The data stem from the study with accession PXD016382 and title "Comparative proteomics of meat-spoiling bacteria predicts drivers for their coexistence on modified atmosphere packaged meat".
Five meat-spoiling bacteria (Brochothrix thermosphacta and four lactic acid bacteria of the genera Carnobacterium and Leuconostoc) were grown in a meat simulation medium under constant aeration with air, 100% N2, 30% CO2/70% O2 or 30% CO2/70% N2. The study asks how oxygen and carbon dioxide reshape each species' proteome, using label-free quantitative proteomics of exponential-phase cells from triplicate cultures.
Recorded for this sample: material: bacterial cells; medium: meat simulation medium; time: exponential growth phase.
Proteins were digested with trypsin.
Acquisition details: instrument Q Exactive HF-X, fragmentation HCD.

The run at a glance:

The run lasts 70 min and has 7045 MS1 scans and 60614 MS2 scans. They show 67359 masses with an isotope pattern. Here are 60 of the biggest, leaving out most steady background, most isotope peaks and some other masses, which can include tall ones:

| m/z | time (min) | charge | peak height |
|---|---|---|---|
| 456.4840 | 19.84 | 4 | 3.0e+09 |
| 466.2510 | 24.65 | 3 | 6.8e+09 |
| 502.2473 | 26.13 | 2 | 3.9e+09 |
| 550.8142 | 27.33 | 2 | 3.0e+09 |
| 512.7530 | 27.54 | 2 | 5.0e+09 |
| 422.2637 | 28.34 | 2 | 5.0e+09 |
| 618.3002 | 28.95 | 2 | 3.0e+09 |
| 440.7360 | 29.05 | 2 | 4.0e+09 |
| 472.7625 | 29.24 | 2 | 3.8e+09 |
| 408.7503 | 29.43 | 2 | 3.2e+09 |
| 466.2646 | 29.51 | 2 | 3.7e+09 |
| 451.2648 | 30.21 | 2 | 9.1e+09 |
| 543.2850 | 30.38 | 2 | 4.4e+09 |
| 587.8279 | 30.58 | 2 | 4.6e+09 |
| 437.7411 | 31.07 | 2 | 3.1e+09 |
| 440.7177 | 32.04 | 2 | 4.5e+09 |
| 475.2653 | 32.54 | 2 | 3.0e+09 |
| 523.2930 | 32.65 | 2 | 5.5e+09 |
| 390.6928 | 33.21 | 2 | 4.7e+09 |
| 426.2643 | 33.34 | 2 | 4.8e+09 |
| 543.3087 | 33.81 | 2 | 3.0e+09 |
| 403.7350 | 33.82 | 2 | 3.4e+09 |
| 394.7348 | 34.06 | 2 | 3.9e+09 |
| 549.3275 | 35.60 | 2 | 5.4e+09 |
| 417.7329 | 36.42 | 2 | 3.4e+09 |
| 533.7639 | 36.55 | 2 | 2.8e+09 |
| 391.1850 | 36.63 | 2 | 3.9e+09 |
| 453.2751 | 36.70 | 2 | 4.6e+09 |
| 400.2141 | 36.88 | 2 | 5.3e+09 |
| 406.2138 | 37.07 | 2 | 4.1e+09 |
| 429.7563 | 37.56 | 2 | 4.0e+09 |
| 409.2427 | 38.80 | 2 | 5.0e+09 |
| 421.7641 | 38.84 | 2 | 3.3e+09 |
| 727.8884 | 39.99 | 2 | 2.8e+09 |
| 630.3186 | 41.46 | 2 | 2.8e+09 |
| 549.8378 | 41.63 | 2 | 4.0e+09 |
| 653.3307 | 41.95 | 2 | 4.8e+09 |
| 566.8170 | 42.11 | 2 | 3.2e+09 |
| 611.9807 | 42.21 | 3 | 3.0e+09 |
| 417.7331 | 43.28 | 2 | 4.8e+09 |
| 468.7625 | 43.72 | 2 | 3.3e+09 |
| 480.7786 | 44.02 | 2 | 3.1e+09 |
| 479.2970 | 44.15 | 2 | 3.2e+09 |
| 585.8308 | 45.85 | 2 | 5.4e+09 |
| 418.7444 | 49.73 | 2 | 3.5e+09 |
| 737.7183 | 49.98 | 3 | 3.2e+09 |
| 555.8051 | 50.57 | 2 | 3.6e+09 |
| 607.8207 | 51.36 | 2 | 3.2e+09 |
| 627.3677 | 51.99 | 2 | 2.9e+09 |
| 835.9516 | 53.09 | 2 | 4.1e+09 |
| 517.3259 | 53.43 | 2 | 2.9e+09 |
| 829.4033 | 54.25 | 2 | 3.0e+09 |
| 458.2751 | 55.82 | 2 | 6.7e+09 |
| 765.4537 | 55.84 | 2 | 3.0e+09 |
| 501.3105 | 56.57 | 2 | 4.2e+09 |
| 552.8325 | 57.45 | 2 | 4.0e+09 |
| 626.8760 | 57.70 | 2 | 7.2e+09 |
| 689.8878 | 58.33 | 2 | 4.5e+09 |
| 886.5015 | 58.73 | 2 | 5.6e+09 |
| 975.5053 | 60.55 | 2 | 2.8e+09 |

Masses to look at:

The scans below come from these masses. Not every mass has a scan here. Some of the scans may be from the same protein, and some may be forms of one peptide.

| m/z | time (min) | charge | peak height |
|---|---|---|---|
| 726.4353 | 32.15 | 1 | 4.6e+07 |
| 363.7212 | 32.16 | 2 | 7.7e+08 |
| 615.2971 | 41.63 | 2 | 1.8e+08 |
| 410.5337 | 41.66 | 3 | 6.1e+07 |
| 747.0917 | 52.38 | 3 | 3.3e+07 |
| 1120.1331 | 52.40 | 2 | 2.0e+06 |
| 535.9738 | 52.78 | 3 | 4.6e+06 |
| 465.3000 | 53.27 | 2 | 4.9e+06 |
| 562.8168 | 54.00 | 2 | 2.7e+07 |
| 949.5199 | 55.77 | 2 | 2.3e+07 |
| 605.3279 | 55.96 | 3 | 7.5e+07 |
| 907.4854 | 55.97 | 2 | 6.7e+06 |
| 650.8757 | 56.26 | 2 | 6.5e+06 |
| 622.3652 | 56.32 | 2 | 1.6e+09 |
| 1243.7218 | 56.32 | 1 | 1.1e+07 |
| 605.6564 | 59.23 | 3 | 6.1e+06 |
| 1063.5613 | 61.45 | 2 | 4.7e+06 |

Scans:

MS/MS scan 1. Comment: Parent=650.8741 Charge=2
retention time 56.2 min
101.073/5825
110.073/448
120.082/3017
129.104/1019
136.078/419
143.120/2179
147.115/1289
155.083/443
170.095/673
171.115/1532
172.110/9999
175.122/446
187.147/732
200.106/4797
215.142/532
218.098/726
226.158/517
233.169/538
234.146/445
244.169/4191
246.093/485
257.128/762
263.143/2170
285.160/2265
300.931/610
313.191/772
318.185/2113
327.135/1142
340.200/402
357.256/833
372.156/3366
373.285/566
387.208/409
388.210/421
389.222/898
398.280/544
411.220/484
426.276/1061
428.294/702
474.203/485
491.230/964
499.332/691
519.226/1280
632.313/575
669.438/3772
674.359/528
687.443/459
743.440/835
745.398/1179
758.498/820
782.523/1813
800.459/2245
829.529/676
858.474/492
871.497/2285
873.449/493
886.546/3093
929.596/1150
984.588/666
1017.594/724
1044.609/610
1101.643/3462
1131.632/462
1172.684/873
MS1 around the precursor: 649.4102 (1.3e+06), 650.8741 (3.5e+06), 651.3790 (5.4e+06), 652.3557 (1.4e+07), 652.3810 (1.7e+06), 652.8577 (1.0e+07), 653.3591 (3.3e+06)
Annotation: 147.115 -> y1 +K, 244.169 -> y2 +P, 357.256 -> y3 +L, 428.294 -> y4 +A, 499.332 -> y5 +A, 669.438 -> y7 +GL, 782.523 -> y8 +I, 929.596 -> y9 +F, 1101.643 -> y11 +GD, 1172.684 -> y12 +A, 200.106 -> b2 +(+57.02)-AA, 257.128 -> b3 +G, 372.156 -> b4 +D, 519.226 -> b5 +F, 632.313 -> b6 +I, 873.449 -> b9 +GLA, 129.104 -> y1-H2O, 226.158 -> y2-H2O, 101.073 -> a1, 172.110 -> a2, 491.230 -> a5, 143.120 -> int. IG-CO, 171.115 -> int. IG, 313.191 -> int. GLAA, 318.185 -> int. FIG, 120.082 -> imm F
Sequences that fit:
- (+57.02)-AAGDFIGLAALPK (85%)
From: Small ribosomal subunit protein uS14 (rpsN, A0A9Q3SWB4)

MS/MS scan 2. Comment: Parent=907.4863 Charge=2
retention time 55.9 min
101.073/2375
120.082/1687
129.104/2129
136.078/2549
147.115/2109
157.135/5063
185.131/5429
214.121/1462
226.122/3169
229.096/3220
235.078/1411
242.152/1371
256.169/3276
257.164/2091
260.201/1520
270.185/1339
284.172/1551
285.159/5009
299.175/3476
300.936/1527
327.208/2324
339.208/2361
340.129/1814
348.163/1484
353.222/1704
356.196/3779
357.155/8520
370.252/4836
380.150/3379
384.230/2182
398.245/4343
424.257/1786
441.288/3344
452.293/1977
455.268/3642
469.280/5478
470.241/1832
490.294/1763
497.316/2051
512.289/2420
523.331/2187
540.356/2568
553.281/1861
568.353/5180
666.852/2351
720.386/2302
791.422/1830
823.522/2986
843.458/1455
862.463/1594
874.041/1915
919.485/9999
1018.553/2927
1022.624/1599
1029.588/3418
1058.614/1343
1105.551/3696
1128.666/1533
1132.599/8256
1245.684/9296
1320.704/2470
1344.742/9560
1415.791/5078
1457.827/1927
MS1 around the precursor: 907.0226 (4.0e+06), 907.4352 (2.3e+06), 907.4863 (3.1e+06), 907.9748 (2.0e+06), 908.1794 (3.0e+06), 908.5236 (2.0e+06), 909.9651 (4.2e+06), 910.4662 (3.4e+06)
Annotation: 147.115 -> y1 +K, 284.172 -> y2 +H, 512.289 -> y4 +DL, 1029.588 -> y8, 1128.666 -> y9 +V, 1344.742 -> y11 +SE, 1457.827 -> y12 +I, 229.096 -> b2 +NN, 357.155 -> b3 +Q, 470.241 -> b4 +I, 129.104 -> y1-H2O, 340.129 -> b3-NH3, 356.196 -> int. NQI, 101.073 -> imm Q, 136.078 -> imm Y
Sequences that fit:
- NNQISEVYQLIDLHK (99%)
From: Hydrolase (KIJ12_08305, A0A9Q3SWN5)
Likely co-fragmented peptide: LAGGVAVINVGAATETELK/2 at m/z 907.01, with 185.131 -> b2, 242.152 -> b3, 260.201 -> y2, 299.175 -> b4, 398.245 -> b5, 469.280 -> b6, 490.294 -> y4, 568.353 -> b7, 720.386 -> y6, 791.422 -> y7, 862.463 -> y8, 919.485 -> y9, 1018.553 -> y10, 1132.599 -> y11, 1245.684 -> y12, 1415.791 -> y14

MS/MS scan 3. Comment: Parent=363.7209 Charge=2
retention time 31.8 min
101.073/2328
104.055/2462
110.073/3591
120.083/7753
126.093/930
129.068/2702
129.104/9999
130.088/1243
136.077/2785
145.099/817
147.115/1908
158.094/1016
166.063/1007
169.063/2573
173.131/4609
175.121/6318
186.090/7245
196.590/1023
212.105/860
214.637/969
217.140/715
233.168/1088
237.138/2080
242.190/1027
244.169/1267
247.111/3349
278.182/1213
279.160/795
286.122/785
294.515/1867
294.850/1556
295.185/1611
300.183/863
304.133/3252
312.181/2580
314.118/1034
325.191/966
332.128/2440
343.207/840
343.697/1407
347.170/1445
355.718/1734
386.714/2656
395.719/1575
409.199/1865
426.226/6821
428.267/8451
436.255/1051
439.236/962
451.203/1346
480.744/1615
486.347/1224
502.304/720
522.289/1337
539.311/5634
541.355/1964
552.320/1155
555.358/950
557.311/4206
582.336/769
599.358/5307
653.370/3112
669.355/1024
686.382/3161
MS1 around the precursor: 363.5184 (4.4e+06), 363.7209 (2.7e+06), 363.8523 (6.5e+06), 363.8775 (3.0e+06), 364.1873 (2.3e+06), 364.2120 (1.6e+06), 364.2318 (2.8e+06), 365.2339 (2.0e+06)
Annotation: 175.121 -> y1 +R, 428.267 -> y4 +PGV, 214.637 -> y4^2, 541.355 -> y5 +I, 186.090 -> b2 +GQ, 552.320 -> b6, 169.063 -> b2-NH3, 158.094 -> a2, 101.073 -> imm Q
Sequences that fit:
- GQIPGVR (85%)
From: Small ribosomal subunit protein uS14 (rpsN, A0A9Q3SWB4)

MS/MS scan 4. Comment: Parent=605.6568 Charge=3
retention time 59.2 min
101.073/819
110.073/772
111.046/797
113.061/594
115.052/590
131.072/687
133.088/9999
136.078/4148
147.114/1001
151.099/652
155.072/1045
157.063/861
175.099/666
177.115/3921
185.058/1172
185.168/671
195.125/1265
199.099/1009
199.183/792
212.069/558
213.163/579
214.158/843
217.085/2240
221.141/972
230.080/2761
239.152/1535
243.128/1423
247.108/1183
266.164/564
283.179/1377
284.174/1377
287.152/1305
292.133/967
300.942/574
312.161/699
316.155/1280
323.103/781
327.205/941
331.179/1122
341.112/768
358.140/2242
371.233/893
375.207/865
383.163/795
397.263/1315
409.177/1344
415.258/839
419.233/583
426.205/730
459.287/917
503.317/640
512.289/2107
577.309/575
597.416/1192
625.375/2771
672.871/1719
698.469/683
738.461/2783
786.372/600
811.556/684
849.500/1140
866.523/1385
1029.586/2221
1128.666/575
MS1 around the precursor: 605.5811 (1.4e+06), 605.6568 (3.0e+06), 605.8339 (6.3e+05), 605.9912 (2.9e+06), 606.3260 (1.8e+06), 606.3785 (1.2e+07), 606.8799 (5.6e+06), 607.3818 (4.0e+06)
Relative to scan 2, this peptide measures about 0.99 Da heavier. Shared peaks include scan 2's y1, y2, y4, y8 and y9. Moved by the same mass: that scan's b2 to 230.080, b3 to 358.140.
Annotation: 147.114 -> y1 +K, 284.174 -> y2 +H, 397.263 -> y3 +L, 512.289 -> y4 +D, 625.375 -> y5 +I, 738.461 -> y6 +L, 866.523 -> y7 +Q, 1029.586 -> y8 +Y, 1128.666 -> y9 +V, 672.871 -> y11^2 +SE, 230.080 -> b2 +NN(+0.98), 358.140 -> b3 +Q, 786.372 -> b7, 266.164 -> y2-H2O, 849.500 -> y7-NH3, 212.069 -> b2-H2O, 341.112 -> b3-NH3, 316.155 -> int. SEV, 101.073 -> imm Q, 110.073 -> imm H, 136.078 -> imm Y
Sequences that fit:
- NN(+0.98)QISEVYQLIDLHK (55%)
- N(+0.98)NQISEVYQLIDLHK (40%)
Same sequence; the site is what is uncertain.
From: Hydrolase (KIJ12_08305, A0A9Q3SWN5)

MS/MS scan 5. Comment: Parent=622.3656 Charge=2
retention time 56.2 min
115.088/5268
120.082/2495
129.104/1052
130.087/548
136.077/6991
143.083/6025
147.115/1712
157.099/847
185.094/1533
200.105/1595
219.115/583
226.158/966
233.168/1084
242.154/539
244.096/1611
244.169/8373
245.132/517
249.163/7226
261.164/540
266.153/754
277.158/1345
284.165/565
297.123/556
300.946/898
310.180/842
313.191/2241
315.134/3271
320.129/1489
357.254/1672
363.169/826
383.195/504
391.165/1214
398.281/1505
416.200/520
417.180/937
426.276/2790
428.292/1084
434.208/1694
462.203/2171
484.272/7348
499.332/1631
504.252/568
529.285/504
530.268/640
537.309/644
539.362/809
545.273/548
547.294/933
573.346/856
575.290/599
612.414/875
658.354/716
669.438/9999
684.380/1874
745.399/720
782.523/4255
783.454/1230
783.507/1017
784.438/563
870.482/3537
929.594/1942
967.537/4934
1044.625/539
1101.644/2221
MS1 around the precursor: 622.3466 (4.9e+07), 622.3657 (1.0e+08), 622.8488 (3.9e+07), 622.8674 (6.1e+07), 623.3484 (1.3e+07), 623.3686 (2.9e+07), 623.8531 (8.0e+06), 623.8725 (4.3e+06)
Compared with scan 1, this peptide measures about 57.02 Da lighter. The peaks in common include scan 1's y2, y3, y4, y5, y7, y8, y9 and y11. Shifted by that mass: scan 1's b2 to 143.083, b3 to 200.105, b4 to 315.134, b5 to 462.203, b6 to 575.290.
Annotation: 147.115 -> y1 +K, 244.169 -> y2 +P, 357.254 -> y3 +L, 428.292 -> y4 +A, 499.332 -> y5 +A, 612.414 -> y6 +L, 669.438 -> y7 +G, 782.523 -> y8 +I, 929.594 -> y9 +F, 1044.625 -> y10 +D, 1101.644 -> y11 +G, 143.083 -> b2 +AA, 200.105 -> b3 +G, 315.134 -> b4 +D, 462.203 -> b5 +F, 575.290 -> b6 +I, 745.399 -> b8 +GL, 129.104 -> y1-H2O, 130.087 -> y1-NH3, 226.158 -> y2-H2O, 297.123 -> b4-H2O, 115.088 -> a2, 434.208 -> a5, 547.294 -> a6, 233.168 -> int. FI-CO, 242.154 -> int. GLA, 244.096 -> int. AGD, 261.164 -> int. FI, 313.191 -> int. GLAA, 320.129 -> int. GDF, 391.165 -> int. AGDF, 120.082 -> imm F
Sequences that fit:
- AAGDFIGLAALPK (99%)
From: Small ribosomal subunit protein uS14 (rpsN, A0A9Q3SWB4)
Likely co-fragmented peptide: LYPSVFNLYK/2 at m/z 622.35, with 277.158 -> b2, 310.180 -> y2, 537.309 -> y4, 684.380 -> y5, 783.454 -> y6, 870.482 -> y7, 967.537 -> y8

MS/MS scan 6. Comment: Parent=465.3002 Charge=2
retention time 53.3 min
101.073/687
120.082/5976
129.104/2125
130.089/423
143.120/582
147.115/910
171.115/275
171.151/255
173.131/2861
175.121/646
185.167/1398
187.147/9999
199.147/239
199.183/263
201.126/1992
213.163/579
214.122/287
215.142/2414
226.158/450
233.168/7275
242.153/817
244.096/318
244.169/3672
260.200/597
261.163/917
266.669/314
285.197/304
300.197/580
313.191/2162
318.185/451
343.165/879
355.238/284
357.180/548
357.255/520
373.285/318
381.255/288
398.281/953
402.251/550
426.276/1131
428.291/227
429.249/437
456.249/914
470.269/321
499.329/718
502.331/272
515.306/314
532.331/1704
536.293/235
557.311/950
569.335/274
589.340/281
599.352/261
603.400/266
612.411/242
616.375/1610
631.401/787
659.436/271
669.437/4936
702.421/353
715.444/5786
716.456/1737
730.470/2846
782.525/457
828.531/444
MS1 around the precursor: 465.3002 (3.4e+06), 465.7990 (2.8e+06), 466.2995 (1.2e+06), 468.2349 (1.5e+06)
Against scan 5, this peptide measures about 314.13 Da lighter. Shared peaks include scan 5's y1, y2, y3, y4, y5, y6, y7 and y8. Shifted by that mass: scan 5's b6 to 261.163 (b2 here).
Annotation: 147.115 -> y1 +K, 244.169 -> y2 +P, 357.255 -> y3 +L, 428.291 -> y4 +A, 499.329 -> y5 +A, 612.411 -> y6 +L, 669.437 -> y7 +G, 782.525 -> y8 +I, 261.163 -> b2 +FI, 318.185 -> b3 +G, 129.104 -> y1-H2O, 130.089 -> y1-NH3, 226.158 -> y2-H2O, 233.168 -> a2, 242.153 -> int. GLA, 313.191 -> int. GLAA, 355.238 -> int. IGLA, 120.082 -> imm F
Sequences that fit:
- FIGLAALPK (99%)
From: Small ribosomal subunit protein uS14 (rpsN, A0A9Q3SWB4)

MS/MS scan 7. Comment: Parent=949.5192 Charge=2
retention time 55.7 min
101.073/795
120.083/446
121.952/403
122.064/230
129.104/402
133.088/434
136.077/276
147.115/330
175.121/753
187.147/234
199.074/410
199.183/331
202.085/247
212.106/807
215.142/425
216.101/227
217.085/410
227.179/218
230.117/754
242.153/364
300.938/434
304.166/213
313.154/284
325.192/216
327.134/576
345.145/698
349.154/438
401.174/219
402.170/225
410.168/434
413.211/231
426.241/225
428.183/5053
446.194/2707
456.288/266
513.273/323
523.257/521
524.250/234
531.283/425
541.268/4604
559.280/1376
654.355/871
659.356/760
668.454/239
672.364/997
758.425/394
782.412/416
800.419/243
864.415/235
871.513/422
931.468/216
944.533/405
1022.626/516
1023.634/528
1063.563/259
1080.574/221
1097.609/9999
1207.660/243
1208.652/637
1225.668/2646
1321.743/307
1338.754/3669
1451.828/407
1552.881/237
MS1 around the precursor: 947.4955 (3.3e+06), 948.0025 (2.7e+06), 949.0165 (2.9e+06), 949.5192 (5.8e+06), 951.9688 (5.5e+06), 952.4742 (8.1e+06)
Annotation: 175.121 -> y1 +R, 304.166 -> y2 +E, 659.356 -> y5 +NQL, 758.425 -> y6 +V, 871.513 -> y7 +L, 1097.609 -> y9 +PE, 1225.668 -> y10 +Q, 1338.754 -> y11 +L, 1451.828 -> y12 +I, 1552.881 -> y13 +T, 217.085 -> b2 +DT, 345.145 -> b3 +Q, 446.194 -> b4 +T, 559.280 -> b5 +I, 672.364 -> b6 +L, 800.419 -> b7 +Q, 1080.574 -> y9-NH3, 1207.660 -> y10-H2O, 1208.652 -> y10-NH3, 199.074 -> b2-H2O, 327.134 -> b3-H2O, 428.183 -> b4-H2O, 541.268 -> b5-H2O, 654.355 -> b6-H2O, 782.412 -> b7-H2O, 531.283 -> a5, 187.147 -> int. TI-CO, 199.183 -> int. IL-CO, 212.106 -> int. TQ-H2O, 215.142 -> int. TI, 227.179 -> int. IL, 230.117 -> int. TQ, 242.153 -> int. LQ, 456.288 -> int. QTIL, 101.073 -> imm Q
Sequences that fit:
- DTQTILQPELVNQLER with an M+1 precursor (99%)
From: Hydrolase (KIJ12_08305, A0A9Q3SWN5)

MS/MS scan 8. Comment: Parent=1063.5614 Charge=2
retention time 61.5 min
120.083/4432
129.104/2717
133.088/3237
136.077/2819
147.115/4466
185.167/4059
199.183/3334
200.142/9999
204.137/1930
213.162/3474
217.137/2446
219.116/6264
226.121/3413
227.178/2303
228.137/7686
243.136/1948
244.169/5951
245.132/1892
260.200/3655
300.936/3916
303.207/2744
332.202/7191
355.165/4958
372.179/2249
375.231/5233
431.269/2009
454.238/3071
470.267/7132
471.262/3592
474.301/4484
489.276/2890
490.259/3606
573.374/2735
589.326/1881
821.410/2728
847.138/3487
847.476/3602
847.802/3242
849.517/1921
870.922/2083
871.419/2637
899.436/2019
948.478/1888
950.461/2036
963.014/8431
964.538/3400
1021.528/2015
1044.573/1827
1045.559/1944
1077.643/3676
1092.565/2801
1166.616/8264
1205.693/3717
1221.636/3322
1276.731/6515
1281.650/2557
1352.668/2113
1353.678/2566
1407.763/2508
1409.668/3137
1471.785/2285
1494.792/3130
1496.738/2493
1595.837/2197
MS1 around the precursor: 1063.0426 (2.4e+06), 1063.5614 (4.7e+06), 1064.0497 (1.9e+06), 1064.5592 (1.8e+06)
Annotation: 147.115 -> y1 +K, 260.200 -> y2 +I, 375.231 -> y3 +D, 474.301 -> y4 +V, 573.374 -> y5 +V, 849.517 -> y7 +YL, 964.538 -> y8 +D, 1077.643 -> y9 +L, 1205.693 -> y10 +Q, 1276.731 -> y11 +A, 1407.763 -> y12 +M, 1494.792 -> y13 +S, 1595.837 -> y14 +T, 228.137 -> b2 +NI, 129.104 -> y1-H2O, 200.142 -> a2, 136.077 -> imm Y
Sequences that fit:
- NISSETSMAQLDYLVVDIK (90%)
From: Hydrolase (KIJ12_08305, A0A9Q3SWN5)

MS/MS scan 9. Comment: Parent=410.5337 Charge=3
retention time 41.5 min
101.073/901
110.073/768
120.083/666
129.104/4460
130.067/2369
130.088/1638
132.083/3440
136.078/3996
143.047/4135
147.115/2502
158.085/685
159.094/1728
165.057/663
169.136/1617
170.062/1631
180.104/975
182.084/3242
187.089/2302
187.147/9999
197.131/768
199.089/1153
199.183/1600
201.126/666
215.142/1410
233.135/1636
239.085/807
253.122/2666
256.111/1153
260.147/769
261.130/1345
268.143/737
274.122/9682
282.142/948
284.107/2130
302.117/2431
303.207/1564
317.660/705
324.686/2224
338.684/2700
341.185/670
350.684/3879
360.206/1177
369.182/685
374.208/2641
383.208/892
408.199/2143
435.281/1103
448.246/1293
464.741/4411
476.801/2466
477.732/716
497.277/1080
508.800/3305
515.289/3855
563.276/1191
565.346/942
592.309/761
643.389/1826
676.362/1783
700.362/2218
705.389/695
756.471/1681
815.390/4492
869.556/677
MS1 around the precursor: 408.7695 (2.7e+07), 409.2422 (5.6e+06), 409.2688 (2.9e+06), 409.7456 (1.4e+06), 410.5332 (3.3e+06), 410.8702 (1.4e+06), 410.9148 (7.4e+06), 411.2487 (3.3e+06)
Annotation: 182.084 -> y1 +Y, 253.122 -> y2 +A, 700.362 -> y6, 350.684 -> y6^2, 815.390 -> y7 +D, 408.199 -> y7^2, 464.741 -> y8^2 +I, 302.117 -> b2 +DW, 284.107 -> b2-H2O, 274.122 -> a2, 448.246 -> int. GRPH, 110.073 -> imm H, 136.078 -> imm Y, 159.094 -> imm W
Sequences that fit:
- DWIDGRPHAY (99%)
From: Small ribosomal subunit protein uS14 (rpsN, A0A9Q3SWB4)

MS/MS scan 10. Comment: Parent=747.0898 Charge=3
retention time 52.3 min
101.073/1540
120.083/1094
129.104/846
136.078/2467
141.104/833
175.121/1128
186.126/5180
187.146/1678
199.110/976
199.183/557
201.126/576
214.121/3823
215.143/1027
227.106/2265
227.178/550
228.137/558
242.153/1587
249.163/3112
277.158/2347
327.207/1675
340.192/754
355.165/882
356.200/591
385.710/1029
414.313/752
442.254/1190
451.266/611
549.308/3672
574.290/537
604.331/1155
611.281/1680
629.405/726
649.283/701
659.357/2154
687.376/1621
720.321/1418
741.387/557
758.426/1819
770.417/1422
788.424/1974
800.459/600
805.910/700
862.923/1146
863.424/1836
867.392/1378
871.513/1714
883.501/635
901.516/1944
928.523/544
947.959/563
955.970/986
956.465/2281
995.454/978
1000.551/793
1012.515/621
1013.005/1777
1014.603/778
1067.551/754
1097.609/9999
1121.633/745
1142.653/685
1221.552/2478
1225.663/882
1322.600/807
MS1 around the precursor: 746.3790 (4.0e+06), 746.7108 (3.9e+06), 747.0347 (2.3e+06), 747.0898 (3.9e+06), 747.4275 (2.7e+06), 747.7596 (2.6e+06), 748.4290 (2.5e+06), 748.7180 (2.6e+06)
Annotation: 175.121 -> y1 +R, 659.357 -> y5, 758.426 -> y6 +V, 871.513 -> y7 +L, 1000.551 -> y8 +E, 1097.609 -> y9 +P, 549.308 -> y9^2, 1225.663 -> y10 +Q, 215.143 -> b2 +TI, 687.376 -> b6, 788.424 -> b7 +T, 901.516 -> b8 +I, 1014.603 -> b9 +L, 1142.653 -> b10 +Q, 604.331 -> y10-H2O^2, 770.417 -> b7-H2O, 385.710 -> b7-H2O^2, 883.501 -> b8-H2O, 442.254 -> b8-H2O^2, 187.146 -> a2, 327.207 -> int. LVN, 340.192 -> int. PEL, 355.165 -> int. QPE, 356.200 -> int. NQL, 101.073 -> imm Q
Sequences that fit:
- TIKDTQTILQPELVNQLER (99%)
From: Hydrolase (KIJ12_08305, A0A9Q3SWN5)

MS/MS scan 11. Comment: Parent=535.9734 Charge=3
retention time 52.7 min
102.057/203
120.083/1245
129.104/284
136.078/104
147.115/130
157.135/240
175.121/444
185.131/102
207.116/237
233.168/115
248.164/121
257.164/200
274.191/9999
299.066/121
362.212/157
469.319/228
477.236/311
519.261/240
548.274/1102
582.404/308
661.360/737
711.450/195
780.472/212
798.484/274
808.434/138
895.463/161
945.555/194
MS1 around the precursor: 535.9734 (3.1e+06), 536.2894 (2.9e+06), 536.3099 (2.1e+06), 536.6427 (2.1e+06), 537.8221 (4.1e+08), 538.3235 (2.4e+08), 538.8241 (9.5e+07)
Annotation: 147.115 -> y1 +K, 248.164 -> y2 +T, 477.236 -> y4 +DN, 548.274 -> y5 +A, 661.360 -> y6 +L, 808.434 -> y7 +F, 895.463 -> y8 +S, 469.319 -> b5, 582.404 -> b6 +L, 711.450 -> b7 +E, 798.484 -> b8 +S, 945.555 -> b9 +F, 129.104 -> y1-H2O, 780.472 -> b8-H2O, 102.057 -> imm E, 120.083 -> imm F
Sequences that fit:
- KVIAGLESFLADNTK (99%)
From: Hydrolase (KIJ12_08305, A0A9Q3SWN5)

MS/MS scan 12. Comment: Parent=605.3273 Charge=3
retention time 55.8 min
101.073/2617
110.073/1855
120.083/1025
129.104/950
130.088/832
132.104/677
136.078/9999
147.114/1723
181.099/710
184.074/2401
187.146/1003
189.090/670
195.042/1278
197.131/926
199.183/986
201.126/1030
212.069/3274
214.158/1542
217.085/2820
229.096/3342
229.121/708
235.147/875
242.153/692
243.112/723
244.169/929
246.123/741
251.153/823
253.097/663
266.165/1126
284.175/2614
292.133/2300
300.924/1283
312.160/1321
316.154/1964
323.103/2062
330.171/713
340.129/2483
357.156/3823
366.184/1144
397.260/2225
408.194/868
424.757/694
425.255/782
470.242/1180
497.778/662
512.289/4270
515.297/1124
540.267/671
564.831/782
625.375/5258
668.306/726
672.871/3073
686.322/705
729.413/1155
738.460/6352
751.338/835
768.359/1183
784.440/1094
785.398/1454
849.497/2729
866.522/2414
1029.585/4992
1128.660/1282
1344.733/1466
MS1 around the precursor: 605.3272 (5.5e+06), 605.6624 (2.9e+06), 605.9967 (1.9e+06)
Same neutral mass as scan 2, in a different charge state and at about the same time. Recurring here: that scan's b3, b4, y1, y2, y4, y8, y9 and y11.
Annotation: 147.114 -> y1 +K, 284.175 -> y2 +H, 397.260 -> y3 +L, 512.289 -> y4 +D, 625.375 -> y5 +I, 738.460 -> y6 +L, 866.522 -> y7 +Q, 1029.585 -> y8 +Y, 515.297 -> y8^2, 1128.660 -> y9 +V, 564.831 -> y9^2, 1344.733 -> y11 +SE, 672.871 -> y11^2, 729.413 -> y12^2 +I, 229.096 -> b2 +NN, 357.156 -> b3 +Q, 470.242 -> b4 +I, 686.322 -> b6 +SE, 129.104 -> y1-H2O, 130.088 -> y1-NH3, 266.165 -> y2-H2O, 849.497 -> y7-NH3, 424.757 -> y7-H2O^2, 425.255 -> y7-NH3^2, 784.440 -> y13-H2O^2, 212.069 -> b2-NH3, 340.129 -> b3-NH3, 668.306 -> b6-H2O, 768.359 -> b7-NH3, 189.090 -> int. SE-CO, 201.126 -> int. IS, 214.158 -> int. QI-CO, 217.085 -> int. SE, 229.121 -> int. EV, 242.153 -> int. QI, 243.112 -> int. NQ, 251.153 -> int. LH, 292.133 -> int. YQ, 312.160 -> int. ISE-H2O, 316.154 -> int. SEV, 330.171 -> int. ISE, 366.184 -> int. DLH, 101.073 -> imm Q, 110.073 -> imm H, 136.078 -> imm Y
Sequences that fit:
- NNQISEVYQLIDLHK (99%)
From: Hydrolase (KIJ12_08305, A0A9Q3SWN5)

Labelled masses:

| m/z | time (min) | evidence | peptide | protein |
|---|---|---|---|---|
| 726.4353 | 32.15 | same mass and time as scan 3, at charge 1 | GQIPGVR | rpsN |
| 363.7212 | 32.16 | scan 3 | GQIPGVR | rpsN |
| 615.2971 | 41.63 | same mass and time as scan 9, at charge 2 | DWIDGRPHAY | rpsN |
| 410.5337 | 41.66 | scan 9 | DWIDGRPHAY | rpsN |
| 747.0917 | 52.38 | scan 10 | TIKDTQTILQPELVNQLER | Hydrolase (A0A9Q3SWN5) |
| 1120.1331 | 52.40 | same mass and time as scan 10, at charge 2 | TIKDTQTILQPELVNQLER | Hydrolase (A0A9Q3SWN5) |
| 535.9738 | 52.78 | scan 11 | KVIAGLESFLADNTK | Hydrolase (A0A9Q3SWN5) |
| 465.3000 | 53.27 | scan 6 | FIGLAALPK | rpsN |
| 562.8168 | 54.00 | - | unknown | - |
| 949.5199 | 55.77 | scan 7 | DTQTILQPELVNQLER with an M+1 precursor | Hydrolase (A0A9Q3SWN5) |
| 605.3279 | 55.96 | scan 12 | NNQISEVYQLIDLHK | Hydrolase (A0A9Q3SWN5) |
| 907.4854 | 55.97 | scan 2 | NNQISEVYQLIDLHK | Hydrolase (A0A9Q3SWN5) |
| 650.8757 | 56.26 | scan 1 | (+57.02)-AAGDFIGLAALPK | rpsN |
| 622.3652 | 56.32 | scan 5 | AAGDFIGLAALPK | rpsN |
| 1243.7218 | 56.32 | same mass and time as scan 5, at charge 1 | AAGDFIGLAALPK | rpsN |
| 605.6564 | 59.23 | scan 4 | NN(+0.98)QISEVYQLIDLHK (site uncertain) | Hydrolase (A0A9Q3SWN5) |
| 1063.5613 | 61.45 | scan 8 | NISSETSMAQLDYLVVDIK | Hydrolase (A0A9Q3SWN5) |

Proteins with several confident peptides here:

- Scans 1, 3, 5, 6 and 9: 4 peptides of Small ribosomal subunit protein uS14 (rpsN, A0A9Q3SWB4). These scans cover residues 29-41, 52-61 and 79-85 of its 89 residues.
- Scans 2, 4, 7, 8, 10, 11 and 12: 5 peptides of Hydrolase (KIJ12_08305, A0A9Q3SWN5). These scans cover residues 2-20, 34-48, 55-73 and 162-176 of its 283 residues.